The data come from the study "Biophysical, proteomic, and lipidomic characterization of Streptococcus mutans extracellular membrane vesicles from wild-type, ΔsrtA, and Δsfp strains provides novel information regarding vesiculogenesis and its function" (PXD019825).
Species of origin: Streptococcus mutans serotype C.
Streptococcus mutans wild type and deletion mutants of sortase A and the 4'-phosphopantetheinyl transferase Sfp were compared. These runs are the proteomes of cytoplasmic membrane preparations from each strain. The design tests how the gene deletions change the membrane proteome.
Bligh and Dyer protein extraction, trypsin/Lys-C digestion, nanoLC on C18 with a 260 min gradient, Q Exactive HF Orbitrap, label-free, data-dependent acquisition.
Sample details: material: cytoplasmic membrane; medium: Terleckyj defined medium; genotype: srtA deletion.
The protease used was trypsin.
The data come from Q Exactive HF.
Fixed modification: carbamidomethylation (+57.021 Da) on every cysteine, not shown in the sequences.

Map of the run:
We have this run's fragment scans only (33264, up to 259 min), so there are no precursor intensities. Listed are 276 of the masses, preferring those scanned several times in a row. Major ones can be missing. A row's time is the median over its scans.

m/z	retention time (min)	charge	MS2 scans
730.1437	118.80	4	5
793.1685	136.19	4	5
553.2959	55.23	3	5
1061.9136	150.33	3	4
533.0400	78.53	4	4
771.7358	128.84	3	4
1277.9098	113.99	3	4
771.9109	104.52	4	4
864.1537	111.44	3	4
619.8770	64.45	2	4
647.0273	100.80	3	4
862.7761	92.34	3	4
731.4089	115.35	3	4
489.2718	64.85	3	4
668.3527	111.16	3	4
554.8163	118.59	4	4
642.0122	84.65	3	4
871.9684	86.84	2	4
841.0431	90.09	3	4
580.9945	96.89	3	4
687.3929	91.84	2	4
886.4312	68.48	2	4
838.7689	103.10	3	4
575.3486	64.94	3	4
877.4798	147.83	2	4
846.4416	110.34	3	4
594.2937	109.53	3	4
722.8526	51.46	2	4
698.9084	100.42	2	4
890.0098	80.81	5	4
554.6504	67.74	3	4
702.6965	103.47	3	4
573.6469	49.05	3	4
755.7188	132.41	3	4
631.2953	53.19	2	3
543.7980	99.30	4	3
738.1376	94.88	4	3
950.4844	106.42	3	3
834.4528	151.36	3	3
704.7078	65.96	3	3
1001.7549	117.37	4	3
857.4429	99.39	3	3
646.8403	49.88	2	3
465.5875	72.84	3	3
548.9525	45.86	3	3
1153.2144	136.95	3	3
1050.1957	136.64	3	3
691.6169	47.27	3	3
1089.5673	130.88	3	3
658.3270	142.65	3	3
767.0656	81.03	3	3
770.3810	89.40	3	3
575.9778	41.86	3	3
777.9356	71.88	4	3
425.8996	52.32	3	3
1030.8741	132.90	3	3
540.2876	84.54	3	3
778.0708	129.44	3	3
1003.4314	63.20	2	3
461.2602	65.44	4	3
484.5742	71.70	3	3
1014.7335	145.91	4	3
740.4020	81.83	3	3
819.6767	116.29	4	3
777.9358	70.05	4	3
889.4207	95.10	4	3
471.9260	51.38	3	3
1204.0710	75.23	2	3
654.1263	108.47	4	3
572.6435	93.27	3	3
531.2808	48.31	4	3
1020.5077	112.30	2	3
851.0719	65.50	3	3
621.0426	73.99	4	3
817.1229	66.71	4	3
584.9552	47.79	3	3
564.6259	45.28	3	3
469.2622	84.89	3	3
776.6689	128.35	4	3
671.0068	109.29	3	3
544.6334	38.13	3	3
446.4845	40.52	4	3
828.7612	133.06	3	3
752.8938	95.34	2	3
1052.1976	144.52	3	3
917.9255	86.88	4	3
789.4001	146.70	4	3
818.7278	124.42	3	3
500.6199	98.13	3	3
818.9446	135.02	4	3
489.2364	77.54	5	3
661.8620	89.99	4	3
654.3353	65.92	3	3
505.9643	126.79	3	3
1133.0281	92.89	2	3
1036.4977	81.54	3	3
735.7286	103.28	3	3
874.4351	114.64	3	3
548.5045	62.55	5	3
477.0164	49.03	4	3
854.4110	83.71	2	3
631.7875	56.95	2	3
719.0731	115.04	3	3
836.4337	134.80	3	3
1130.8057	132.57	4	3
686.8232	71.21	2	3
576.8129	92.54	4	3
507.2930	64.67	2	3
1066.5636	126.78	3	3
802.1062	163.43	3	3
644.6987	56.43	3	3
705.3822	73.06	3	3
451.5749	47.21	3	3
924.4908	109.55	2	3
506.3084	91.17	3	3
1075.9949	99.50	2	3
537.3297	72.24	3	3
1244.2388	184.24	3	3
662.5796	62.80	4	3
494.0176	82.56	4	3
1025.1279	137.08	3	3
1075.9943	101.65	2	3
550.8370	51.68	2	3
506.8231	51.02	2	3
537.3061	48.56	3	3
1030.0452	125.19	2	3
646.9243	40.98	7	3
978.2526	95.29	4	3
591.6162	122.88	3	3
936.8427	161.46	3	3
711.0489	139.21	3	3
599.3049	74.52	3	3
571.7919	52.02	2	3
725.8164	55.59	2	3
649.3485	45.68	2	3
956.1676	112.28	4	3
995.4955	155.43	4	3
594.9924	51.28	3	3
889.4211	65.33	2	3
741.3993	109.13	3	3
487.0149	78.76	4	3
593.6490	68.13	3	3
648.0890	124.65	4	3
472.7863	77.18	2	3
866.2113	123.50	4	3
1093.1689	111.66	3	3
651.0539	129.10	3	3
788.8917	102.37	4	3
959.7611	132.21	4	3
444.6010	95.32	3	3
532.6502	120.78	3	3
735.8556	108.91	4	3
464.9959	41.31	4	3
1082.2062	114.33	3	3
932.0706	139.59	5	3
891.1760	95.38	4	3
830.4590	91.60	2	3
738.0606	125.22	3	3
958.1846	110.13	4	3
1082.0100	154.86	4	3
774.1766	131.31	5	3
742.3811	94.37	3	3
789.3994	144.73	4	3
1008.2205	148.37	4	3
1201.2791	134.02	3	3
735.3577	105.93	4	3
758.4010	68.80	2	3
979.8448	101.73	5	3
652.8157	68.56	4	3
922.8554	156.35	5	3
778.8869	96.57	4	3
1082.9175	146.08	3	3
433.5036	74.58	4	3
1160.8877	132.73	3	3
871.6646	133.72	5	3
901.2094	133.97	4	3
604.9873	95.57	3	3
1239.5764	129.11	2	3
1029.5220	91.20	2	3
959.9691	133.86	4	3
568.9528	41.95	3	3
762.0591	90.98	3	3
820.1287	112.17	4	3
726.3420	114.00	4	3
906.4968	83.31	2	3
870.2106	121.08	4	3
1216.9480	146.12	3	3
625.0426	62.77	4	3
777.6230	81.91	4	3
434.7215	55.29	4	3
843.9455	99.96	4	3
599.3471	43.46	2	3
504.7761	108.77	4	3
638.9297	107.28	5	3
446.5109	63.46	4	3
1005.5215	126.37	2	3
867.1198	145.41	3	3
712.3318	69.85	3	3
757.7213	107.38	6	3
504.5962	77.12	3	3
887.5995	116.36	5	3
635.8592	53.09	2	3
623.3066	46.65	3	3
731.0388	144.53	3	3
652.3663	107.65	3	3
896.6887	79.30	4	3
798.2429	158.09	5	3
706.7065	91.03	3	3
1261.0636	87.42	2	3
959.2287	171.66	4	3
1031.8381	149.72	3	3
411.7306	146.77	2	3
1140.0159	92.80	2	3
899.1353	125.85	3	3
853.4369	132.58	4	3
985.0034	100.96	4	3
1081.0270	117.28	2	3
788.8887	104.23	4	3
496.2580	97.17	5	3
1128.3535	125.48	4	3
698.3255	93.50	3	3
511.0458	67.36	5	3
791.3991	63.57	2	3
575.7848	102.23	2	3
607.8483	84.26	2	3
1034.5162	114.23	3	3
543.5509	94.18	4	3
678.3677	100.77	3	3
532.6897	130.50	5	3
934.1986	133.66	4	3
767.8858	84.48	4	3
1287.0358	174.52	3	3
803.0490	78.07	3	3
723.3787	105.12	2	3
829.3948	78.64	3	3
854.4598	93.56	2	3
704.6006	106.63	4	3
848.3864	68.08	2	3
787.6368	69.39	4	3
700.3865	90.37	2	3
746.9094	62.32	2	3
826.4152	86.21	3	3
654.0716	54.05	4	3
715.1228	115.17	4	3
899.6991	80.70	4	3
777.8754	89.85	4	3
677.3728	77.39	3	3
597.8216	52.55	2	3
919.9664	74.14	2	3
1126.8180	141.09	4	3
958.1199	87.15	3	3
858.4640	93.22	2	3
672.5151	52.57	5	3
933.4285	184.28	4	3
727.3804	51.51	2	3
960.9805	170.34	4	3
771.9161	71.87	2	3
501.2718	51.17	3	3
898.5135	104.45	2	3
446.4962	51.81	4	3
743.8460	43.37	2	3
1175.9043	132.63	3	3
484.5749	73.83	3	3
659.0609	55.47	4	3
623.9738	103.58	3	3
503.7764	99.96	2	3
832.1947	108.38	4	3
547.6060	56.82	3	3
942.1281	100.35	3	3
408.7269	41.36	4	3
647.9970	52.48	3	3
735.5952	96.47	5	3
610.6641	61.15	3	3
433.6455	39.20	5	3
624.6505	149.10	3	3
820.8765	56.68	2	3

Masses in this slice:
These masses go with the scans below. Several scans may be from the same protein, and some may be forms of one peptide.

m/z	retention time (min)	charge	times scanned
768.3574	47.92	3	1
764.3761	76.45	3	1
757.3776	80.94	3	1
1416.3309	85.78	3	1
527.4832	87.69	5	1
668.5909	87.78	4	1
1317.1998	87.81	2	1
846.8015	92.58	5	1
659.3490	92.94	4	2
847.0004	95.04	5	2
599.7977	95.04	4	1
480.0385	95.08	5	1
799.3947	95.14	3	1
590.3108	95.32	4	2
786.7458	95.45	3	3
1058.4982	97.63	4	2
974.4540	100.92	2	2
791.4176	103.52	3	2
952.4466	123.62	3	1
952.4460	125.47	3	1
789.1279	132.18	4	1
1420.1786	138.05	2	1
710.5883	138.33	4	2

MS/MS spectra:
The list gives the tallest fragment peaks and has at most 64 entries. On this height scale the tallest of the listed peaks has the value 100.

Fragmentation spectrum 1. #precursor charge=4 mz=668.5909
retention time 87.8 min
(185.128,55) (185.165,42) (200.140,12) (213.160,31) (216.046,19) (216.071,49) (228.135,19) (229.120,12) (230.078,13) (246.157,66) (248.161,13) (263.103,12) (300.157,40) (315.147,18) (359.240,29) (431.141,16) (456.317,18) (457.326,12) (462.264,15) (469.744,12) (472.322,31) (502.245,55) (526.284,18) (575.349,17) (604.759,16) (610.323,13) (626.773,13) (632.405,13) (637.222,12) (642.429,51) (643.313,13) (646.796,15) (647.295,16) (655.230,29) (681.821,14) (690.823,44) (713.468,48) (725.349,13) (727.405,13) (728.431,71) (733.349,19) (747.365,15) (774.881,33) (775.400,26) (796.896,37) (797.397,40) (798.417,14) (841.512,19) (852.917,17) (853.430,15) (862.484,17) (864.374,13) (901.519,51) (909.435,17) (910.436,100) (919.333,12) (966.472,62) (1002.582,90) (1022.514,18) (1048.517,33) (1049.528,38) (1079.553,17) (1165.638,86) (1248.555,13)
Marked peaks:
248.161: y2+ +TK
632.405: y6+
690.823: y12++
747.365: y13++ +I
796.896: y14++ +V
853.430: y15++ +I
966.472: b8+
1079.553: b9+ +I
733.349: b19+++
456.317: y4-H2O+
681.821: y12-H2O++
797.397: y14++ iso1
Peptide call: FKNKDFDAIVIPGYYTETGLITK with a potassium ion in place of a proton (+37.956 Da); the site is not settled
ID confidence: toss-up, 40%
Lower-ranked matches: something unlisted - toss-up, 60%
Protein: ABC transporter substrate-binding protein (IGS65_000420, A0AAX1K2I9), if the peptide is right

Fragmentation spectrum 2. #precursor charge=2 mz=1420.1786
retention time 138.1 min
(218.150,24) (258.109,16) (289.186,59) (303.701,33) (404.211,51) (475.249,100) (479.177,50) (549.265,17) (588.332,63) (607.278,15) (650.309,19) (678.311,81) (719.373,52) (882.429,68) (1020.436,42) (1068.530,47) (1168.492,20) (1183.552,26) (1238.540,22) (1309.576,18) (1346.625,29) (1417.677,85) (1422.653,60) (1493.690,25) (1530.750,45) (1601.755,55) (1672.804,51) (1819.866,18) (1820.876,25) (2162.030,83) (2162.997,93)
Marked peaks:
218.150: y2+ +AK
289.186: y3+ +A
404.211: y4+ +D
475.249: y5+ +A
588.332: y6+ +I
719.373: y7+ +M
882.429: y8+ +Y
1068.530: y10+ +SV
1183.552: y11+ +D
1346.625: y12+ +Y
1417.677: y13+ +A
1530.750: y14+ +L
1601.755: y15+ +A
1672.804: y16+ +A
1819.866: y17+ +F
2162.030: y20+ +PNM
549.265: b5+
678.311: b6+ +E
1020.436: b9+ +PNM
1238.540: b11+ +FA
1309.576: b12+ +A
1422.653: b13+ +L
1493.690: b14+ +A
650.309: a6+
258.109: int(ADA)
479.177: int(YGEE)
1820.876: y17+ iso1
Peptide call: AKYGEEPNMFAALAYDSVYMIADAAK
ID confidence: very likely, 90%
Protein: ABC transporter substrate-binding protein (IGS65_000420, A0AAX1K2I9)

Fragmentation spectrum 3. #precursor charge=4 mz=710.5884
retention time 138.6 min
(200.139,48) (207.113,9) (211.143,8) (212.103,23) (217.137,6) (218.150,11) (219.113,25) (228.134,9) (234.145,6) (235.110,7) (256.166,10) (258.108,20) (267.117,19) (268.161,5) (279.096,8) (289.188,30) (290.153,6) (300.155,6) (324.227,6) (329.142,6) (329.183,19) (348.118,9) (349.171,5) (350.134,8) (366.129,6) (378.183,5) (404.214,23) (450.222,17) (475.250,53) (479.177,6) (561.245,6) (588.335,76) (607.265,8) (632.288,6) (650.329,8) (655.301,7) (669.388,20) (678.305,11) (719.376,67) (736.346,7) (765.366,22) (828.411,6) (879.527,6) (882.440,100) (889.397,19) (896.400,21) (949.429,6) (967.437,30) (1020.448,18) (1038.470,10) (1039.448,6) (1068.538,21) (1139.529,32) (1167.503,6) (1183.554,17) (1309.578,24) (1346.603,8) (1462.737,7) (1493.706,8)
The same neutral mass as scan 2, at another charge. Shared peaks include scan 2's y3+, y4+, y5+, y6+, y7+, y8+, y10+ and y11+.
Marked peaks:
218.150: y2+ +AK
289.188: y3+ +A
404.214: y4+ +D
475.250: y5+ +A
588.335: y6+ +I
719.376: y7+ +M
882.440: y8+ +Y
1068.538: y10+ +SV
1183.554: y11+ +D
200.139: b2+ +AK
678.305: b6+
889.397: b8+ +PN
1020.448: b9+ +M
1167.503: b10+ +F
1309.578: b12+ +AA
655.301: b12++
1493.706: b14+ +LA
828.411: y16-NH3++
207.113: int(AY-CO)
212.103: int(PN)
219.113: int(FA)
235.110: int(AY)
256.166: int(AAL)
258.108: int(ADA)
279.096: int(YD)
300.155: int(IAD)
348.118: int(YDS-H2O)
350.134: int(YGE)
366.129: int(YDS)
479.177: int(YGEE)
561.245: int(PNMFA)
632.288: int(PNMFAA)
Peptide call: AKYGEEPNMFAALAYDSVYMIADAAK
ID confidence: near certain, 99%
Protein: ABC transporter substrate-binding protein (IGS65_000420, A0AAX1K2I9)
Another precursor seems to contribute: NLTLNIPIITAAMDTVTDSK, charge 3, m/z 711.05; its peaks: b2+ 228.134, y2+ 234.145, b3+ 329.183, y3+ 349.171, y4+ 450.222, b6+ 669.388, y7+ 765.366, b8+ 879.527, y8+ 896.400, y9+ 967.437, y10+ 1038.470, y11+ 1139.529, y14+ 1462.737

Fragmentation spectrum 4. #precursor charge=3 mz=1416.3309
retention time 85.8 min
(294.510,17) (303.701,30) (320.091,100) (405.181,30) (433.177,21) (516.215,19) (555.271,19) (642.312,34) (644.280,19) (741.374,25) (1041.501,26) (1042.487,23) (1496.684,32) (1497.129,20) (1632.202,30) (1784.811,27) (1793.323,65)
Marked peaks:
555.271: y5+
642.312: y6+ +S
741.374: y7+ +V
1041.501: y9+ +HY
320.091: b3+ +DM(ox)G
433.177: b4+ +L
1496.684: b29++
516.215: b5-H2O+
644.280: b6-H2O+
405.181: a4+
Peptide call: DM(ox)GLTQPILGPDGFNDEKYVEGAGAANTNNVHYVSGYSTK at M+1
ID confidence: long shot, 35%
Lower-ranked matches: DM(ox)GLTQPILGPDGFN(deam)DEKYVEGAGAANTNNVHYVSGYSTK - long shot, 5%; DM(ox)GLTQPILGPDGFNDEKYVEGAGAAN(deam)TNNVHYVSGYSTK - long shot, 5%; DM(ox)GLTQPILGPDGFNDEKYVEGAGAANTN(deam)NVHYVSGYSTK - long shot, 5%; something unlisted - toss-up, 50%
A deamidated peptide is hard to tell from a heavier isotope of the unmodified one.
Protein: ABC transporter substrate-binding protein (IGS65_000420, A0AAX1K2I9), if the peptide is right

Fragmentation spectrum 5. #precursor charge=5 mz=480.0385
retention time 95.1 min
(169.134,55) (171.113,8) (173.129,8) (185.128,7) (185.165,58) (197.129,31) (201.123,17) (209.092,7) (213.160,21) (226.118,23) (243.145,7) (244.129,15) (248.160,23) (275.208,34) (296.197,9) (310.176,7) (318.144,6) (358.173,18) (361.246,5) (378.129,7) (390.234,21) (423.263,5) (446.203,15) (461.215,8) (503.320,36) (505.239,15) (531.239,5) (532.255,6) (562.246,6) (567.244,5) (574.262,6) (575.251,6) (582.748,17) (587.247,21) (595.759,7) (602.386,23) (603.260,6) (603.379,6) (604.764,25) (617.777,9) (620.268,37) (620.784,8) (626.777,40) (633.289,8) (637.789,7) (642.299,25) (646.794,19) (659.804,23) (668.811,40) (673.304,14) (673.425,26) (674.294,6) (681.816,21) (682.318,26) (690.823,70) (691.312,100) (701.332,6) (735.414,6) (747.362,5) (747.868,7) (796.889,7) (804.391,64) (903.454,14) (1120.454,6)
Marked peaks:
248.160: y2+ +TK
361.246: y3+ +I
532.255: y9++
642.299: y11++ +GY
690.823: y12++ +P
747.362: y13++ +I
796.889: y14++ +V
243.145: b2+ +NK
358.173: b3+ +D
505.239: b4+ +F
620.268: b5+ +D
691.312: b6+ +A
804.391: b7+ +I
903.454: b8+ +V
633.289: y11-H2O++
681.816: y12-H2O++
682.318: y12-NH3++
226.118: b2-NH3+
673.304: b6-H2O+
171.113: int(GL)
185.128: int(AI)
185.165: int(IV-CO)
213.160: int(IV)
244.129: int(KD)
318.144: int(PGY)
378.129: int(DFD)
747.868: y13++ iso1
Peptide call: NKDFDAIVIPGYYTETGLITK + a calcium ion in place of two protons (+37.947 Da) (site open)
ID confidence: very likely, 90%
Protein: ABC transporter substrate-binding protein (IGS65_000420, A0AAX1K2I9)

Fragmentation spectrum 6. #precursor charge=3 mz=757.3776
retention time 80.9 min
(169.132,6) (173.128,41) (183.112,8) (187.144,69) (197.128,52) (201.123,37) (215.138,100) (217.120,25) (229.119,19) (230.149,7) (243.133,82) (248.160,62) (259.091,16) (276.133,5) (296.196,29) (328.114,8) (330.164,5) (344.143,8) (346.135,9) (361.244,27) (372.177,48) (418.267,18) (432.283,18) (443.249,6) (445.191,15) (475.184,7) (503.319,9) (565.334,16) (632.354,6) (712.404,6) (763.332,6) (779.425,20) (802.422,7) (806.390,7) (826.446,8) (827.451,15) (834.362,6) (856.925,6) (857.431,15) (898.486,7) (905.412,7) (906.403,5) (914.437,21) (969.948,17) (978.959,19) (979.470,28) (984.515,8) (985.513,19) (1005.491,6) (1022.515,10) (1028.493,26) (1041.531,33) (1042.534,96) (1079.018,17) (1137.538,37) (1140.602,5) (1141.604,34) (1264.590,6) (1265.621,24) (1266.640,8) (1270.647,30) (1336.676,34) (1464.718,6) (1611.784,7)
Marked peaks:
248.160: y2+ +TK
361.244: y3+ +L
432.283: y4+ +A
503.319: y5+ +A
632.354: y6+ +Q(deam)
779.425: y7+ +F
1022.515: y9+ +QD
1137.538: y10+ +D
1265.621: y11+ +K
1336.676: y12+ +A
1464.718: y13+ +Q
1611.784: y14+ +F
856.925: y15++ +T
914.437: y16++ +D
978.959: y17++ +E
1028.493: y18++ +V
1079.018: y19++ +T
215.138: b2+ +IT
443.249: b4+ +VE
806.390: b7+ +DTF
1005.491: b9+ +QA
230.149: y2-H2O+
969.948: y17-H2O++
197.128: b2-H2O+
296.196: b3-H2O+
187.144: a2+
173.128: int(TV-CO)
183.112: int(TV-H2O)
201.123: int(TV)
229.119: int(VE)
276.133: int(FQ)
330.164: int(TVE)
344.143: int(VED)
445.191: int(TVED)
Peptide call: ITVEDTFQAKDQDFQ(deam)AALTK
ID confidence: near certain, 98%
Protein: ABC transporter substrate-binding protein (IGS65_000420, A0AAX1K2I9)

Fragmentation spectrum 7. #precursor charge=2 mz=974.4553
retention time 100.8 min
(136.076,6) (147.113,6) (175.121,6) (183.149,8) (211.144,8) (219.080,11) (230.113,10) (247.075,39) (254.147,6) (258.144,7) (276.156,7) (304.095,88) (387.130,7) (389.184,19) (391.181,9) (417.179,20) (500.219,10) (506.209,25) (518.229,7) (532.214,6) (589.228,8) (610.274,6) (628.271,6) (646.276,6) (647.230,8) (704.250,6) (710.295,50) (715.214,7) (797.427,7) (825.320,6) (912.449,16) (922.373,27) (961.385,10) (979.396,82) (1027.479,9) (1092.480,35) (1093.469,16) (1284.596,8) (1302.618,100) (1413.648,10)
Marked peaks:
147.113: y1+ +K
276.156: y2+ +E
391.181: y3+ +D
506.209: y4+ +N(deam)
710.295: y6+ +GF
825.320: y7+ +D
922.373: y8+ +P
979.396: y9+ +G
1092.480: y10+ +L
1302.618: y12+ +PI
247.075: b2+ +DM
304.095: b3+ +G
417.179: b4+ +L
518.229: b5+ +T
646.276: b6+ +Q
258.144: y2-H2O+
961.385: y9-H2O+
1284.596: y12-H2O+
1413.648: y13-NH3+
500.219: b5-H2O+
628.271: b6-H2O+
219.080: a2+
389.184: a4+
183.149: int(PI-CO)
211.144: int(PI)
230.113: int(TQ)
647.230: int(PDGFN(deam)D)
Peptide call: DMGLTQPILGPDGFN(deam)DEK
ID confidence: near certain, 99%
Protein: ABC transporter substrate-binding protein (IGS65_000420, A0AAX1K2I9)

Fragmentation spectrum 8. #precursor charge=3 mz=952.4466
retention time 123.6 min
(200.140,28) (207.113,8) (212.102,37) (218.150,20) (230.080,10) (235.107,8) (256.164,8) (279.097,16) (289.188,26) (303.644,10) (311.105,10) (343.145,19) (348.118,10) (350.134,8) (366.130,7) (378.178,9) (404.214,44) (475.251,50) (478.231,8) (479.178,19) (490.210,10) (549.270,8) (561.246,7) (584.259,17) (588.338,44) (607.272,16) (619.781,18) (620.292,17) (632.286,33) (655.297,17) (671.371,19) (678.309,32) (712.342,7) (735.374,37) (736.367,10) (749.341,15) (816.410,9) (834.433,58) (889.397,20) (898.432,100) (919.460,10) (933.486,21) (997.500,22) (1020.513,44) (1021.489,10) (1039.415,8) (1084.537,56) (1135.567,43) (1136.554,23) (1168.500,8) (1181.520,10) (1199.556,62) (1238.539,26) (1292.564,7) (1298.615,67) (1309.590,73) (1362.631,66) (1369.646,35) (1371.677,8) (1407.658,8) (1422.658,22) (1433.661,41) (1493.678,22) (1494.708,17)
Relative to scan 2, this peptide measures about 15.98 Da heavier. The peaks in common include that scan's b11+, b12+, b13+, y2+, y3+, y4+, y5+ and y6+. Shifted by that mass: that scan's y13+ to 1433.661.
Marked peaks:
218.150: y2+ +AK
289.188: y3+ +A
404.214: y4+ +D
475.251: y5+ +A
588.338: y6+ +I
735.374: y7+ +M(ox)
898.432: y8+ +Y
997.500: y9+ +V
1084.537: y10+ +S
1199.556: y11+ +D
1362.631: y12+ +Y
1433.661: y13+ +A
200.140: b2+ +AK
549.270: b5+ +YGE
678.309: b6+ +E
889.397: b8+ +PN
584.259: b10++ +MF
1238.539: b11+ +A
619.781: b11++
1309.590: b12+ +A
655.297: b12++
1422.658: b13+ +L
671.371: y7-CH4SO+
834.433: y8-CH4SO+
1135.567: y11-CH4SO+
1292.564: b12-NH3+
207.113: int(AY-CO)
212.102: int(PN)
235.107: int(AY)
256.164: int(AAL)
279.097: int(YD)
311.105: int(YM(ox))
343.145: int(PNM)
348.118: int(YDS-H2O)
350.134: int(YGE)
366.130: int(YDS)
478.231: int(KYGE)
479.178: int(YGEE)
490.210: int(PNMF)
561.246: int(PNMFA)
632.286: int(PNMFAA)
Peptide call: AKYGEEPNMFAALAYDSVYM(ox)IADAAK
ID confidence: near certain, 99%
Protein: ABC transporter substrate-binding protein (IGS65_000420, A0AAX1K2I9)

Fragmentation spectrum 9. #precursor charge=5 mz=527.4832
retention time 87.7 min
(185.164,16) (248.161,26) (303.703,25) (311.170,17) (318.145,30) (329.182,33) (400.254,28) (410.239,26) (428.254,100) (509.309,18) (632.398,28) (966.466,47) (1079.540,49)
Marked peaks:
248.161: y2+ +TK
632.398: y6+
966.466: b8+
1079.540: b9+ +I
318.145: int(PGY)
Peptide call: FKNKDFDAIVIPGYYTETGLITK
ID confidence: toss-up, 60%
Lower-ranked matches: something unlisted - toss-up, 40%
Protein: ABC transporter substrate-binding protein (IGS65_000420, A0AAX1K2I9), if the peptide is right

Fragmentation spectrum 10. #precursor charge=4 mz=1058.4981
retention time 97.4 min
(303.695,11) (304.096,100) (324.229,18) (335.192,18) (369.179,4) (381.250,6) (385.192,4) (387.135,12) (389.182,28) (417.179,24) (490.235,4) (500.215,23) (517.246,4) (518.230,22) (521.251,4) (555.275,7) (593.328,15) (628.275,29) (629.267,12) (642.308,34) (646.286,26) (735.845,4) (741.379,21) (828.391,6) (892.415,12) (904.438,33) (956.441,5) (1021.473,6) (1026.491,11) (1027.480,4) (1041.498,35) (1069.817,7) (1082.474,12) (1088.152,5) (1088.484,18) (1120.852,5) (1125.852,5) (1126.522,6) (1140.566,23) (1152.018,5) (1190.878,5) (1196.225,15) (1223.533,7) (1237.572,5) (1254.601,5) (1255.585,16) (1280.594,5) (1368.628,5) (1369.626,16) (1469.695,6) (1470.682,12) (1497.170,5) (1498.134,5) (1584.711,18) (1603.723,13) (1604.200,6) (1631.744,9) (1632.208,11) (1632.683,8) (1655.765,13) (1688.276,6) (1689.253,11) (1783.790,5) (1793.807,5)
Compared with scan 7, this peptide measures about 2283.07 Da heavier. The peaks in common include that scan's b3+, b4+, b5+ and b6+.
Marked peaks:
335.192: y3+ +STK
555.275: y5+ +GY
642.308: y6+ +S
741.379: y7+ +V
904.438: y8+ +Y
1041.498: y9+ +H
521.251: y9++
1140.566: y10+ +V
1254.601: y11+ +N
1369.626: y12+ +N(deam)
1470.682: y13+ +T
735.845: y13++
1584.711: y14+ +N
1655.765: y15+ +A
828.391: y15++
892.415: y17++ +GA
956.441: y19++ +GA
1152.018: y22++ +YVE
1280.594: y24++ +EK
1497.170: y28++
1631.744: y31++ +GPD
1088.152: y31+++
1688.276: y32++ +L
1125.852: y32+++
304.096: b3+ +DMG
417.179: b4+ +L
518.230: b5+ +T
646.286: b6+ +Q
1237.572: y11-NH3+
500.215: b5-H2O+
628.275: b6-H2O+
629.267: b6-NH3+
389.182: a4+
490.235: a5+
324.229: int(PIL)
381.250: int(PILG)
593.328: int(PILGPD)
1088.484: y31+++ iso1
Peptide call: DMGLTQPILGPDGFNDEKYVEGAGAANTN(deam)NVHYVSGYSTK
ID confidence: toss-up, 55%
Lower-ranked matches: DMGLTQPILGPDGFNDEKYVEGAGAANTNN(deam)VHYVSGYSTK - long shot, 30%; DMGLTQPILGPDGFNDEKYVEGAGAAN(deam)TNNVHYVSGYSTK - long shot, 10%
Positional isomers that this scan does not fully resolve.
Protein: ABC transporter substrate-binding protein (IGS65_000420, A0AAX1K2I9)

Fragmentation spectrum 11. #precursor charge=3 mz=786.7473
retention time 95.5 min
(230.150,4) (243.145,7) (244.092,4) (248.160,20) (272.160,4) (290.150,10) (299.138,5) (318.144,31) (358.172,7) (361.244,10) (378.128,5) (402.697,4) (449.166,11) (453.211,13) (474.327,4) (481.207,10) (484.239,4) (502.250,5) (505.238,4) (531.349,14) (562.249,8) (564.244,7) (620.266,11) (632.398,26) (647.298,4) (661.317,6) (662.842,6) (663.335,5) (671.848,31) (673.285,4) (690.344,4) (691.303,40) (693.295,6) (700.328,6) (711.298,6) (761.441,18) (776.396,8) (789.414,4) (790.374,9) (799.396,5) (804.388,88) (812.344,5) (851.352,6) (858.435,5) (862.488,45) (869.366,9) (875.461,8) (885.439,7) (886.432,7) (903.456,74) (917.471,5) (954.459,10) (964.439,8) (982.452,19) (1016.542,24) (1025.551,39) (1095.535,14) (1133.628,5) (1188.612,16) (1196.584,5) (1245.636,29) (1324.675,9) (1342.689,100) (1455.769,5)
Compared with scan 5, the neutral mass is about 37.94 Da lighter. Recurring here: scan 5's b3+, b4+, b5+, b6+, b7+, b8+, y2+ and y3+. Moved by the same mass, divided by the ion's charge: that scan's y12++ to 671.848.
Marked peaks:
248.160: y2+ +TK
361.244: y3+ +I
474.327: y4+ +L
531.349: y5+ +G
632.398: y6+ +T
761.441: y7+ +E
862.488: y8+ +T
1025.551: y9+ +Y
1188.612: y10+ +Y
1245.636: y11+ +G
1342.689: y12+ +P
671.848: y12++
1455.769: y13+ +I
243.145: b2+ +NK
358.172: b3+ +D
505.238: b4+ +F
620.266: b5+ +D
691.303: b6+ +A
804.388: b7+ +I
402.697: b7++
903.456: b8+ +V
1016.542: b9+ +I
799.396: b14++
230.150: y2-H2O+
1324.675: y12-H2O+
662.842: y12-H2O++
663.335: y12-NH3++
885.439: b8-H2O+
886.432: b8-NH3+
776.396: a7+
875.461: a8+
272.160: int(TGL)
318.144: int(PGY)
378.128: int(DFD)
449.166: int(DFDA)
481.207: int(PGYY)
711.298: int(PGYYTE)
Peptide call: NKDFDAIVIPGYYTETGLITK
ID confidence: near certain, 99%
Protein: ABC transporter substrate-binding protein (IGS65_000420, A0AAX1K2I9)

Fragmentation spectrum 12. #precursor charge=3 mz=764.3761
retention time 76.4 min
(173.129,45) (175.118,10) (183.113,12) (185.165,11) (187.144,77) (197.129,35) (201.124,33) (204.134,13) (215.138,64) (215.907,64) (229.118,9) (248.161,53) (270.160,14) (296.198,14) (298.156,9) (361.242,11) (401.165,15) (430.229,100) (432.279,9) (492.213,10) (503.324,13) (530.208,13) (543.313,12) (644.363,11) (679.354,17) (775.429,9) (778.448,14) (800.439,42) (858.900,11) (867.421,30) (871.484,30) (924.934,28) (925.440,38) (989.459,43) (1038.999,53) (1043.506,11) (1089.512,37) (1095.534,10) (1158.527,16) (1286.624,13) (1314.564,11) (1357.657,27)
Against scan 6, this peptide measures about 21.00 Da heavier. Shared peaks include scan 6's b2+, y2+, y3+, y4+ and y5+. Shifted by that mass, divided by the ion's charge: scan 6's y9+ to 1043.506, y10+ to 1158.527, y11+ to 1286.624, y12+ to 1357.657, y15++ to 867.421.
Marked peaks:
248.161: y2+ +TK
361.242: y3+ +L
432.279: y4+ +A
503.324: y5+ +A
778.448: y7+ +FQ
1043.506: y9+ +QD(na)
1158.527: y10+ +D
1286.624: y11+ +K
1357.657: y12+ +A
867.421: y15++ +TFQ
924.934: y16++ +D
989.459: y17++ +E
1038.999: y18++ +V
1089.512: y19++ +T
215.138: b2+ +IT
858.900: y15-NH3++
197.129: b2-H2O+
296.198: b3-H2O+
187.144: a2+
173.129: int(TV-CO)
183.113: int(TV-H2O)
201.124: int(TV)
229.118: int(VE)
925.440: y16++ iso1
Peptide call: ITVEDTFQAKDQDFQAALTK with a sodium ion in place of a proton (+21.982 Da) (unlocalised)
ID confidence: very likely, 90%
Protein: ABC transporter substrate-binding protein (IGS65_000420, A0AAX1K2I9)

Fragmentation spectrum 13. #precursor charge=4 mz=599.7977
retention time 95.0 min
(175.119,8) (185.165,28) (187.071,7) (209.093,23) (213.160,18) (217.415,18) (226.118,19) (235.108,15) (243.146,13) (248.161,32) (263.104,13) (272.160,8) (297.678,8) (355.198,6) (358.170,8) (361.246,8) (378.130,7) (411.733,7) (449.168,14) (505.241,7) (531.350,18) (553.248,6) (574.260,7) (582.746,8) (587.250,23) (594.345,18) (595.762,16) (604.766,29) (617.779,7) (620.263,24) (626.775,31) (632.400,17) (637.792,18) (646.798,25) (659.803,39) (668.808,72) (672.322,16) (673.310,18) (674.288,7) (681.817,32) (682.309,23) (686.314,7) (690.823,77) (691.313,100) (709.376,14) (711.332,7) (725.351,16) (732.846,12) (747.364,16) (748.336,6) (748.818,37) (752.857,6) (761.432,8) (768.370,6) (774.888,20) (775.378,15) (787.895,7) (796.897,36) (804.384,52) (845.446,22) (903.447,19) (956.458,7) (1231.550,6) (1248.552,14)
The same neutral mass and time as scan 5, whose b6+, b7+, b8+, y2+, y3+, y12++, y13++ and y14++ recur. So this is probably the same peptide, though this scan can't settle it alone.
Marked peaks: -
Peptide call: no reliable match

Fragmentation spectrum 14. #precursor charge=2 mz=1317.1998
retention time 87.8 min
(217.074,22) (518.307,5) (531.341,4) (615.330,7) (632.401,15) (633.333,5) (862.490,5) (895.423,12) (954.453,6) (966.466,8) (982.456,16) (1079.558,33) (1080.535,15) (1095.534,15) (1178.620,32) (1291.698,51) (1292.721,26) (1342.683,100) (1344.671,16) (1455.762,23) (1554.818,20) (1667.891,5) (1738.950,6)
Against scan 11, this peptide measures about 275.16 Da heavier. The peaks in common include scan 11's y5+, y6+, y8+, y12+ and y13+. Shifted by that mass: that scan's b2+ to 518.307 (b4+ here), b3+ to 633.333 (b5+ here), b5+ to 895.423 (b7+ here), b6+ to 966.466 (b8+ here), b7+ to 1079.558 (b9+ here).
Marked peaks:
531.341: y5+
632.401: y6+ +T
862.490: y8+ +TE
1342.683: y12+
1455.762: y13+ +I
1554.818: y14+ +V
1738.950: y16+ +AI
518.307: b4+
633.333: b5+ +D
895.423: b7+ +FD
966.466: b8+ +A
1079.558: b9+ +I
1178.620: b10+ +V
1291.698: b11+ +I
1080.535: b19++
615.330: b5-H2O+
Peptide call: FKNKDFDAIVIPGYYTETGLITK
ID confidence: near certain, 99%
Protein: ABC transporter substrate-binding protein (IGS65_000420, A0AAX1K2I9)

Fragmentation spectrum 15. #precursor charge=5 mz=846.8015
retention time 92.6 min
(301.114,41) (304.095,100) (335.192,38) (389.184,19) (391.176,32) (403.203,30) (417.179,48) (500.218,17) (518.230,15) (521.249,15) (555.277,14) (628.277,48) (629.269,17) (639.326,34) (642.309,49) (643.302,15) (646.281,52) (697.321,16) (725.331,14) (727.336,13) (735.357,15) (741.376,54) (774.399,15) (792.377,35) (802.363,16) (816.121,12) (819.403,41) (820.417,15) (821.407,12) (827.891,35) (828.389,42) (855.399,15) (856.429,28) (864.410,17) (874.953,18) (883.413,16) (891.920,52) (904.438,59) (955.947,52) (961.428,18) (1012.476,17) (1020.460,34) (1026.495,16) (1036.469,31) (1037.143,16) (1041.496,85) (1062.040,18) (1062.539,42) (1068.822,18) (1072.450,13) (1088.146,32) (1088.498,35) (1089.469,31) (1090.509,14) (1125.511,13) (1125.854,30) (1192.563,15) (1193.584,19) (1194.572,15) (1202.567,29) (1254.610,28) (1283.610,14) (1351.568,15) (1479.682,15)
Against scan 7, the neutral mass is about 2282.08 Da heavier. Recurring here: that scan's b3+, b4+, b5+ and b6+.
Marked peaks:
335.192: y3+ +STK
555.277: y5+ +GY
642.309: y6+ +S
741.376: y7+ +V
904.438: y8+ +Y
1041.496: y9+ +H
521.249: y9++
1254.610: y11+ +NV
735.357: y13++ +TN
792.377: y14++ +N
827.891: y15++ +A
891.920: y17++ +GA
955.947: y19++ +GA
1020.460: y20++ +E
1036.469: y29+++
1068.822: y30+++ +P
1125.511: y32+++ +LG
304.095: b3+ +DMG
417.179: b4+ +L
518.230: b5+ +T
646.281: b6+ +Q
856.429: b8+ +PI
883.413: y17-NH3++
500.218: b5-H2O+
628.277: b6-H2O+
725.331: b7-H2O+
1479.682: b29-H2O++
389.184: a4+
403.203: int(MGLT)
828.389: y15++ iso1
1125.854: y32+++ iso1
Peptide call: DMGLTQPILGPDGFNDEKYVEGAGAANTNNVHYVSGYSTK
ID confidence: near certain, 99%
Protein: ABC transporter substrate-binding protein (IGS65_000420, A0AAX1K2I9)

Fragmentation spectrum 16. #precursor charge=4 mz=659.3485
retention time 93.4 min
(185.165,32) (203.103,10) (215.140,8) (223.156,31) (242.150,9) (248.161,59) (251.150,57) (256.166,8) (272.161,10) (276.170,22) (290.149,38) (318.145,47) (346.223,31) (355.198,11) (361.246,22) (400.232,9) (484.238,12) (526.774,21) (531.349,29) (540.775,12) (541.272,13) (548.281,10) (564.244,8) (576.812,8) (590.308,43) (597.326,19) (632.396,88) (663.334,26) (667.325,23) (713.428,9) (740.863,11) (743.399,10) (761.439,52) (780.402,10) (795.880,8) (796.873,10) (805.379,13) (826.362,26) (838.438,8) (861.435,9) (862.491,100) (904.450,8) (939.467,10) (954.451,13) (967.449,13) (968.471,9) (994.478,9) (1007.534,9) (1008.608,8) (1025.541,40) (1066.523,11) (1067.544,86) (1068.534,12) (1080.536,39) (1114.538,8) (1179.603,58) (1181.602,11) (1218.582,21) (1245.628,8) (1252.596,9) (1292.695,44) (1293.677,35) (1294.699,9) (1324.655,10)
Compared with scan 14, this peptide measures about 0.98 Da heavier. Recurring here: scan 14's y5+, y6+ and y8+. Moved by the same mass: that scan's b8+ to 967.449, b9+ to 1080.536, b10+ to 1179.603, b11+ to 1292.695.
Marked peaks:
248.161: y2+ +TK
361.246: y3+ +I
531.349: y5+ +GL
632.396: y6+ +T
761.439: y7+ +E
862.491: y8+ +T
1025.541: y9+ +Y
1245.628: y11+ +GY
276.170: b2+ +FK
967.449: b8+
484.238: b8++
1080.536: b9+ +I
540.775: b9++
1179.603: b10+ +V
590.308: b10++
1292.695: b11+ +I
1007.534: y9-H2O+
1324.655: y12-H2O+
663.334: y12-NH3++
215.140: int(IT)
272.161: int(TGL)
318.145: int(PGY)
541.272: b9++ iso1
Peptide call: FKN(deam)KDFDAIVIPGYYTETGLITK
ID confidence: very likely, 85%
Lower-ranked matches: something unlisted - long shot, 15%
Protein: ABC transporter substrate-binding protein (IGS65_000420, A0AAX1K2I9)

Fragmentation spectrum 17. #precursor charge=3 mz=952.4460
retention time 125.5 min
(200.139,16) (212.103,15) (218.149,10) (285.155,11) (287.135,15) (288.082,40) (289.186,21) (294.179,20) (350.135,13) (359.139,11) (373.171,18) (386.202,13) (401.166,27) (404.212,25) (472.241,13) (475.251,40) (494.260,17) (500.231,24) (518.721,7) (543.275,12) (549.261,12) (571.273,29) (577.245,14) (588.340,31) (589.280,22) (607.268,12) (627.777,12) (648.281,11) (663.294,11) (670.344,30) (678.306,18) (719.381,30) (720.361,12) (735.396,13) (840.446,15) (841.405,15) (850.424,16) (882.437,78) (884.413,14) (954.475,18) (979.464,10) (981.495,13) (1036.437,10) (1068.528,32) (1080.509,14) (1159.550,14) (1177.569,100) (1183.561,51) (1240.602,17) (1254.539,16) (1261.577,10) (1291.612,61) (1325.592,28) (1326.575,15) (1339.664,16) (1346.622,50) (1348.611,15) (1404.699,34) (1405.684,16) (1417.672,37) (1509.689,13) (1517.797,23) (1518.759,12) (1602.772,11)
The same precursor as scan 8, but 2 min later. A modification may sit on another residue here, which would move the fragments between the two sites. The peaks in common include that scan's b2+, b5+, b6+, y2+, y3+, y4+, y5+ and y6+.
Marked peaks:
218.149: y2+ +AK
289.186: y3+ +A
404.212: y4+ +D
475.251: y5+ +A
588.340: y6+ +I
719.381: y7+ +M
882.437: y8+ +Y
981.495: y9+ +V
1068.528: y10+ +S
1183.561: y11+ +D
1346.622: y12+ +Y
1417.672: y13+ +A
200.139: b2+ +AK
549.261: b5+ +YGE
678.306: b6+ +E
1036.437: b9+ +PNM(ox)
518.721: b9++
1254.539: b11+ +FA
627.777: b11++
1325.592: b12+ +A
663.294: b12++
1509.689: b14+ +LA
386.202: y4-H2O+
1080.509: y20-H2O++
1261.577: b12-CH4SO+
212.103: int(PN)
350.135: int(YGE)
359.139: int(PNM(ox))
577.245: int(PNM(ox)FA)
648.281: int(PNM(ox)FAA)
Peptide call: AKYGEEPNM(ox)FAALAYDSVYMIADAAK
ID confidence: near certain, 99%
Protein: ABC transporter substrate-binding protein (IGS65_000420, A0AAX1K2I9)

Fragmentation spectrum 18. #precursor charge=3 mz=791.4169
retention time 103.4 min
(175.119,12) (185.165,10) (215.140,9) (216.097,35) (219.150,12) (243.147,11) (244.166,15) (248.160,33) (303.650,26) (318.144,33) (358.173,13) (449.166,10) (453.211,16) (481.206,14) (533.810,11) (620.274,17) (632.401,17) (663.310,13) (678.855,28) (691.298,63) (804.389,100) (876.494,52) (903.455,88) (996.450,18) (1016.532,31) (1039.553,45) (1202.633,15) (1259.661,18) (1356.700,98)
Compared with scan 11, this peptide measures about 14.01 Da heavier. The peaks in common include that scan's b3+, b5+, b6+, b7+, b8+, b9+, y2+ and y6+. Moved by the same mass: scan 11's y8+ to 876.494, y9+ to 1039.553, y10+ to 1202.633, y11+ to 1259.661, y12+ to 1356.700.
Marked peaks:
248.160: y2+ +TK
632.401: y6+
876.494: y8+ +TE(me)
1039.553: y9+ +Y
1202.633: y10+ +Y
1259.661: y11+ +G
1356.700: y12+ +P
678.855: y12++
243.147: b2+ +NK
358.173: b3+ +D
620.274: b5+ +FD
691.298: b6+ +A
804.389: b7+ +I
903.455: b8+ +V
1016.532: b9+ +I
663.310: a6+
215.140: int(IT)
318.144: int(PGY)
449.166: int(DFDA)
481.206: int(PGYY)
Peptide call: NKDFDAIVIPGYYTE(me)TGLITK
ID confidence: very likely, 85%
Lower-ranked matches: something unlisted - long shot, 15%
Protein: ABC transporter substrate-binding protein (IGS65_000420, A0AAX1K2I9)

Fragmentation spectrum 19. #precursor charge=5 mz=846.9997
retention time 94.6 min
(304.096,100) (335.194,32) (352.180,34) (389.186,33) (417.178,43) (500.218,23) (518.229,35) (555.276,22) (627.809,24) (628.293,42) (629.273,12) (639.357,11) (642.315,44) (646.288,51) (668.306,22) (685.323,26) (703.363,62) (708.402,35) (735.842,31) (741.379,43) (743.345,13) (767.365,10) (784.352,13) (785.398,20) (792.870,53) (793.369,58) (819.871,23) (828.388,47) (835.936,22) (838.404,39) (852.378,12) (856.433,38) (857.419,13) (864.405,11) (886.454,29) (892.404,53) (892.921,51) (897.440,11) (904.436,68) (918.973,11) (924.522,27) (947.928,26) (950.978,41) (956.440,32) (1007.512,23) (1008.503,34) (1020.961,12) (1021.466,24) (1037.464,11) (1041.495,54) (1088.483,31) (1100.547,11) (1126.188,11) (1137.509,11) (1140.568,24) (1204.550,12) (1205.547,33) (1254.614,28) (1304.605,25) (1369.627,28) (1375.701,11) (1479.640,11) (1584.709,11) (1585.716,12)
Compared with scan 15, the neutral mass is about 0.99 Da heavier. The peaks in common include that scan's b8+, y3+, y5+, y6+, y7+, y8+, y9+ and y11+. Moved by the same mass, divided by the ion's charge: that scan's y13++ to 735.842, y14++ to 792.870, y15++ to 828.388, y17++ to 892.404, y19++ to 956.440.
Marked peaks:
335.194: y3+ +STK
555.276: y5+ +GY
642.315: y6+ +S
741.379: y7+ +V
904.436: y8+ +Y
1041.495: y9+ +H
1140.568: y10+ +V
1254.614: y11+ +N
627.809: y11++
1369.627: y12+ +N(deam)
685.323: y12++
735.842: y13++ +T
1584.709: y14+ +N
792.870: y14++
828.388: y15++ +A
892.404: y17++ +GA
956.440: y19++ +GA
1020.961: y20++ +E
304.096: b3+ +DMG
417.178: b4+ +L
518.229: b5+ +T
646.288: b6+ +Q
743.345: b7+ +P
856.433: b8+ +I
784.352: y14-NH3++
819.871: y15-NH3++
947.928: y19-NH3++
500.218: b5-H2O+
838.404: b8-H2O+
1008.503: b10-H2O+
1037.464: b19-H2O++
389.186: a4+
793.369: y14++ iso1
1021.466: y20++ iso1
1585.716: y14+ iso1
Peptide call: DMGLTQPILGPDGFNDEKYVEGAGAANTN(deam)NVHYVSGYSTK
ID confidence: very likely, 95%
Protein: ABC transporter substrate-binding protein (IGS65_000420, A0AAX1K2I9)

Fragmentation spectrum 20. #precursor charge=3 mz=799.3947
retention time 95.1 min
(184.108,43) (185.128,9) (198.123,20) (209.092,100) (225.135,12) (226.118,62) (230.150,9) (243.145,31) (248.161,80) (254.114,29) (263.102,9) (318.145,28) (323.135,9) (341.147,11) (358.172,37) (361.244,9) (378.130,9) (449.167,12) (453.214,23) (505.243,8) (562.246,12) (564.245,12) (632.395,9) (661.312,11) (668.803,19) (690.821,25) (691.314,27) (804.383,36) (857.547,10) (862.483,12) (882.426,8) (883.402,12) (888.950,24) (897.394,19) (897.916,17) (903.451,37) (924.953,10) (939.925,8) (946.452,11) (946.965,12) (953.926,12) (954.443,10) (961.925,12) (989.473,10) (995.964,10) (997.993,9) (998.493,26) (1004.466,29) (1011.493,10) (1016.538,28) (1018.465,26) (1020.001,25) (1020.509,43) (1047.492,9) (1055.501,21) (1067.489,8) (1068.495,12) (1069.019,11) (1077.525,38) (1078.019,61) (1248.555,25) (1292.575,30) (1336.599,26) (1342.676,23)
The same neutral mass as scan 5, in a different charge state and at about the same time. The peaks in common include scan 5's b3+, b4+, b6+, b7+, b8+, y2+, y3+ and y12++.
Marked peaks:
248.161: y2+ +TK
361.244: y3+ +I
632.395: y6+ +TGL
690.821: y12++
888.950: y16++
1020.001: y18++ +FD
1077.525: y19++ +D
243.145: b2+ +NK
358.172: b3+ +D
505.243: b4+ +F
691.314: b6+ +DA
804.383: b7+ +I
903.451: b8+ +V
1016.538: b9+ +I
961.925: b17++
1018.465: b18++ +L
230.150: y2-H2O+
882.426: y8-H2O+
883.402: y8-NH3+
1011.493: y18-NH3++
1068.495: y19-H2O++
1069.019: y19-NH3++
225.135: b2-H2O+
226.118: b2-NH3+
341.147: b3-NH3+
185.128: int(AI)
263.102: int(DF)
318.145: int(PGY)
378.130: int(DFD)
449.167: int(DFDA)
1020.509: y18++ iso1
1078.019: y19++ iso1
Peptide call: NKDFDAIVIPGYYTETGLITK, carrying a calcium ion in place of two protons (+37.947 Da) at an undetermined site
ID confidence: very likely, 90%
Protein: ABC transporter substrate-binding protein (IGS65_000420, A0AAX1K2I9)

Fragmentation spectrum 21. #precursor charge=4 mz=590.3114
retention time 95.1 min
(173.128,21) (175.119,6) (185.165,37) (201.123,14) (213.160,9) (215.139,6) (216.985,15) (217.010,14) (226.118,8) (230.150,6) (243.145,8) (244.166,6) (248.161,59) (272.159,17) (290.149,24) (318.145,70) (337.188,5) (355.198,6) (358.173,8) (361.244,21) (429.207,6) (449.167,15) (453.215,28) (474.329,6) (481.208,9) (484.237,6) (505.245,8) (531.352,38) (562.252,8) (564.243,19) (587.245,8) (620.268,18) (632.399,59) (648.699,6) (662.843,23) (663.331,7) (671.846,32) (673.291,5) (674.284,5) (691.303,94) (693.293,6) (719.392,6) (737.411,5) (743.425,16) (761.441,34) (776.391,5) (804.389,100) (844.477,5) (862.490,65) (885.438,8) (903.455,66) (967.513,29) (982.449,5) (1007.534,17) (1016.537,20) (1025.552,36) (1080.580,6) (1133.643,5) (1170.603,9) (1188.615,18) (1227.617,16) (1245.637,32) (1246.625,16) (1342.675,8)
Same neutral mass as scan 11, at another charge and at about the same time. Recurring here: that scan's y6+, y7+, y8+, y9+, y10+, y11+, y12+ and y12++.
Marked peaks:
248.161: y2+ +TK
361.244: y3+ +I
474.329: y4+ +L
531.352: y5+ +G
632.399: y6+ +T
761.441: y7+ +E
862.490: y8+ +T
1025.552: y9+ +Y
1188.615: y10+ +Y
1245.637: y11+ +G
1342.675: y12+ +P
671.846: y12++
243.145: b2+ +NK
358.173: b3+ +D
505.245: b4+ +F
620.268: b5+ +D
691.303: b6+ +A
804.389: b7+ +I
903.455: b8+ +V
1016.537: b9+ +I
1170.603: b11+ +PG
230.150: y2-H2O+
743.425: y7-H2O+
844.477: y8-H2O+
1007.534: y9-H2O+
1227.617: y11-H2O+
662.843: y12-H2O++
663.331: y12-NH3++
719.392: y13-H2O++
226.118: b2-NH3+
673.291: b6-H2O+
674.284: b6-NH3+
885.438: b8-H2O+
776.391: a7+
185.165: int(IV-CO)
213.160: int(IV)
215.139: int(IT)
272.159: int(TGL)
318.145: int(PGY)
449.167: int(DFDA)
481.208: int(PGYY)
Peptide call: NKDFDAIVIPGYYTETGLITK
ID confidence: near certain, 99%
Protein: ABC transporter substrate-binding protein (IGS65_000420, A0AAX1K2I9)

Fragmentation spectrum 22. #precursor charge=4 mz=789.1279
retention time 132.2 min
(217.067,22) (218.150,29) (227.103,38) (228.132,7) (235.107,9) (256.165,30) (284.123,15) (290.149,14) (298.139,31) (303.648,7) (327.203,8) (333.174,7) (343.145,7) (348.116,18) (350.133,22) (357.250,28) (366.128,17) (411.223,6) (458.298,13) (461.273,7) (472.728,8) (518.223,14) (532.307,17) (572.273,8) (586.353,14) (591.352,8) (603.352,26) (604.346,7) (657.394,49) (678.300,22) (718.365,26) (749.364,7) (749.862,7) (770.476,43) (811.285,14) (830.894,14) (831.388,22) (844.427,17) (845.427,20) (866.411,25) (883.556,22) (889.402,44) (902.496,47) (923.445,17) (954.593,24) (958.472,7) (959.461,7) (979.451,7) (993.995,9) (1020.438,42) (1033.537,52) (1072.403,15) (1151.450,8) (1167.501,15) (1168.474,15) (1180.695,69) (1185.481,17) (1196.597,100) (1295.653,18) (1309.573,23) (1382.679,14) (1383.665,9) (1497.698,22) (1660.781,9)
Compared with scan 2, the neutral mass is about 314.14 Da heavier. Shared peaks include that scan's b6+, b9+, b12+ and y2+. Shifted by that mass: that scan's y4+ to 718.365 (y7+ here), y7+ to 1033.537 (y10+ here), y10+ to 1382.679 (y13+ here), y11+ to 1497.698 (y14+ here), y12+ to 1660.781 (y15+ here).
Marked peaks:
218.150: y2+ +AK
333.174: y3+ +D
461.273: y4+ +K
532.307: y5+ +A
603.352: y6+ +A
718.365: y7+ +D
902.496: y9+ +IA
1033.537: y10+ +M
1196.597: y11+ +Y
1295.653: y12+ +V
1382.679: y13+ +S
1497.698: y14+ +D
749.364: y14++
1660.781: y15+ +Y
830.894: y15++
866.411: y16++ +A
958.472: y18++ +AL
993.995: y19++ +A
678.300: b6+
889.402: b8+ +PN
1020.438: b9+ +M
1167.501: b10+ +F
1309.573: b12+ +AA
979.451: b18++
227.103: int(EP)
235.107: int(AY)
256.165: int(AAL)
290.149: int(FAA)
327.203: int(AALA)
348.116: int(YDS-H2O)
350.133: int(YGE)
366.128: int(YDS)
749.862: y14++ iso1
831.388: y15++ iso1
Peptide call: AKYGEEPNMFAALAYDSVYMIADAAKDAK
ID confidence: near certain, 99%
Protein: ABC transporter substrate-binding protein (IGS65_000420, A0AAX1K2I9)

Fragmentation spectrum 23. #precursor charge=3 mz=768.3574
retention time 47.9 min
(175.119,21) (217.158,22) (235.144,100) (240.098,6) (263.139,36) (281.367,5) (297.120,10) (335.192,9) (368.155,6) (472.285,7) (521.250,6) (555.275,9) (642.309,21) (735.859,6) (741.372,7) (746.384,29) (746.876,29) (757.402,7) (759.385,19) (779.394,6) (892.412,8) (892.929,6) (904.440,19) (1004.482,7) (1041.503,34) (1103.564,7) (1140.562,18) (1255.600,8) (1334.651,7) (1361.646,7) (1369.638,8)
Relative to scan 19, the neutral mass is about 1927.91 Da lighter. Shared peaks include scan 19's y6+, y7+, y8+, y9+, y10+, y12+, y13++ and y17++.
Marked peaks:
335.192: y3+ +STK
555.275: y5+ +GY
642.309: y6+ +S
741.372: y7+ +V
904.440: y8+ +Y
1041.503: y9+ +H
521.250: y9++
1140.562: y10+ +V
1255.600: y11+ +N(deam)
1369.638: y12+ +N
735.859: y13++ +T
892.412: y17++
263.139: b2+ +YV
235.144: a2+
Peptide call: YVEGAGAANTNN(deam)VHYVSGYSTK
ID confidence: likely, 75%
Lower-ranked matches: YVEGAGAANTN(deam)NVHYVSGYSTK - long shot, 15%
Positional isomers that this scan does not fully resolve.
Protein: ABC transporter substrate-binding protein (IGS65_000420, A0AAX1K2I9)

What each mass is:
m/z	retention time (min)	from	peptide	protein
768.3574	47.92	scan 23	YVEGAGAANTNN(deam)VHYVSGYSTK (site uncertain)	ABC transporter substrate-binding protein (A0AAX1K2I9)
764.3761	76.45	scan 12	ITVEDTFQAKDQDFQAALTK, carrying a sodium ion in place of a proton (+21.982 Da) at an undetermined site	ABC transporter substrate-binding protein (A0AAX1K2I9)
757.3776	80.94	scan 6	ITVEDTFQAKDQDFQ(deam)AALTK	ABC transporter substrate-binding protein (A0AAX1K2I9)
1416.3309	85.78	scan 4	DM(ox)GLTQPILGPDGFNDEKYVEGAGAANTNNVHYVSGYSTK at M+1 (only a guess)	ABC transporter substrate-binding protein (A0AAX1K2I9), if the peptide is right
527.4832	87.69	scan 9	FKNKDFDAIVIPGYYTETGLITK (uncertain)	ABC transporter substrate-binding protein (A0AAX1K2I9), if the peptide is right
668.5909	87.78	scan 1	FKNKDFDAIVIPGYYTETGLITK + a potassium ion in place of a proton (+37.956 Da) (site open) (only a guess)	ABC transporter substrate-binding protein (A0AAX1K2I9), if the peptide is right
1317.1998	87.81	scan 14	FKNKDFDAIVIPGYYTETGLITK	ABC transporter substrate-binding protein (A0AAX1K2I9)
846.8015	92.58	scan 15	DMGLTQPILGPDGFNDEKYVEGAGAANTNNVHYVSGYSTK	ABC transporter substrate-binding protein (A0AAX1K2I9)
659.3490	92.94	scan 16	FKN(deam)KDFDAIVIPGYYTETGLITK	ABC transporter substrate-binding protein (A0AAX1K2I9)
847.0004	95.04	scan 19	DMGLTQPILGPDGFNDEKYVEGAGAANTN(deam)NVHYVSGYSTK	ABC transporter substrate-binding protein (A0AAX1K2I9)
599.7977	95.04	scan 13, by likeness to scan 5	NKDFDAIVIPGYYTETGLITK with a calcium ion in place of two protons (+37.947 Da) (unlocalised)	ABC transporter substrate-binding protein (A0AAX1K2I9)
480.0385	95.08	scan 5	NKDFDAIVIPGYYTETGLITK + a calcium ion in place of two protons (+37.947 Da) (site open)	ABC transporter substrate-binding protein (A0AAX1K2I9)
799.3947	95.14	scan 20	NKDFDAIVIPGYYTETGLITK plus a calcium ion in place of two protons (+37.947 Da), site not determined	ABC transporter substrate-binding protein (A0AAX1K2I9)
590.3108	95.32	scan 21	NKDFDAIVIPGYYTETGLITK	ABC transporter substrate-binding protein (A0AAX1K2I9)
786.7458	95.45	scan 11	NKDFDAIVIPGYYTETGLITK	ABC transporter substrate-binding protein (A0AAX1K2I9)
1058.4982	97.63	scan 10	DMGLTQPILGPDGFNDEKYVEGAGAANTN(deam)NVHYVSGYSTK (site uncertain)	ABC transporter substrate-binding protein (A0AAX1K2I9)
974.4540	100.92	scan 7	DMGLTQPILGPDGFN(deam)DEK	ABC transporter substrate-binding protein (A0AAX1K2I9)
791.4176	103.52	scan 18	NKDFDAIVIPGYYTE(me)TGLITK	ABC transporter substrate-binding protein (A0AAX1K2I9)
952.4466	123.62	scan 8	AKYGEEPNMFAALAYDSVYM(ox)IADAAK	ABC transporter substrate-binding protein (A0AAX1K2I9)
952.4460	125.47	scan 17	AKYGEEPNM(ox)FAALAYDSVYMIADAAK	ABC transporter substrate-binding protein (A0AAX1K2I9)
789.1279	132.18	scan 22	AKYGEEPNMFAALAYDSVYMIADAAKDAK	ABC transporter substrate-binding protein (A0AAX1K2I9)
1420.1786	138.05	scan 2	AKYGEEPNMFAALAYDSVYMIADAAK	ABC transporter substrate-binding protein (A0AAX1K2I9)
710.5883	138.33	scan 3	AKYGEEPNMFAALAYDSVYMIADAAK	ABC transporter substrate-binding protein (A0AAX1K2I9)

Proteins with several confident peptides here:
- Scans 2, 3, 5, 6, 7, 8, 10, 11, 12, 14, 15, 16, 17, 18, 19, 20, 21, 22 and 23: 8 peptides of ABC transporter substrate-binding protein (IGS65_000420, A0AAX1K2I9). These scans cover residues 208-250, 254-293 and 309-337 of its 390 residues. Scans 1, 4 and 9 may belong here too.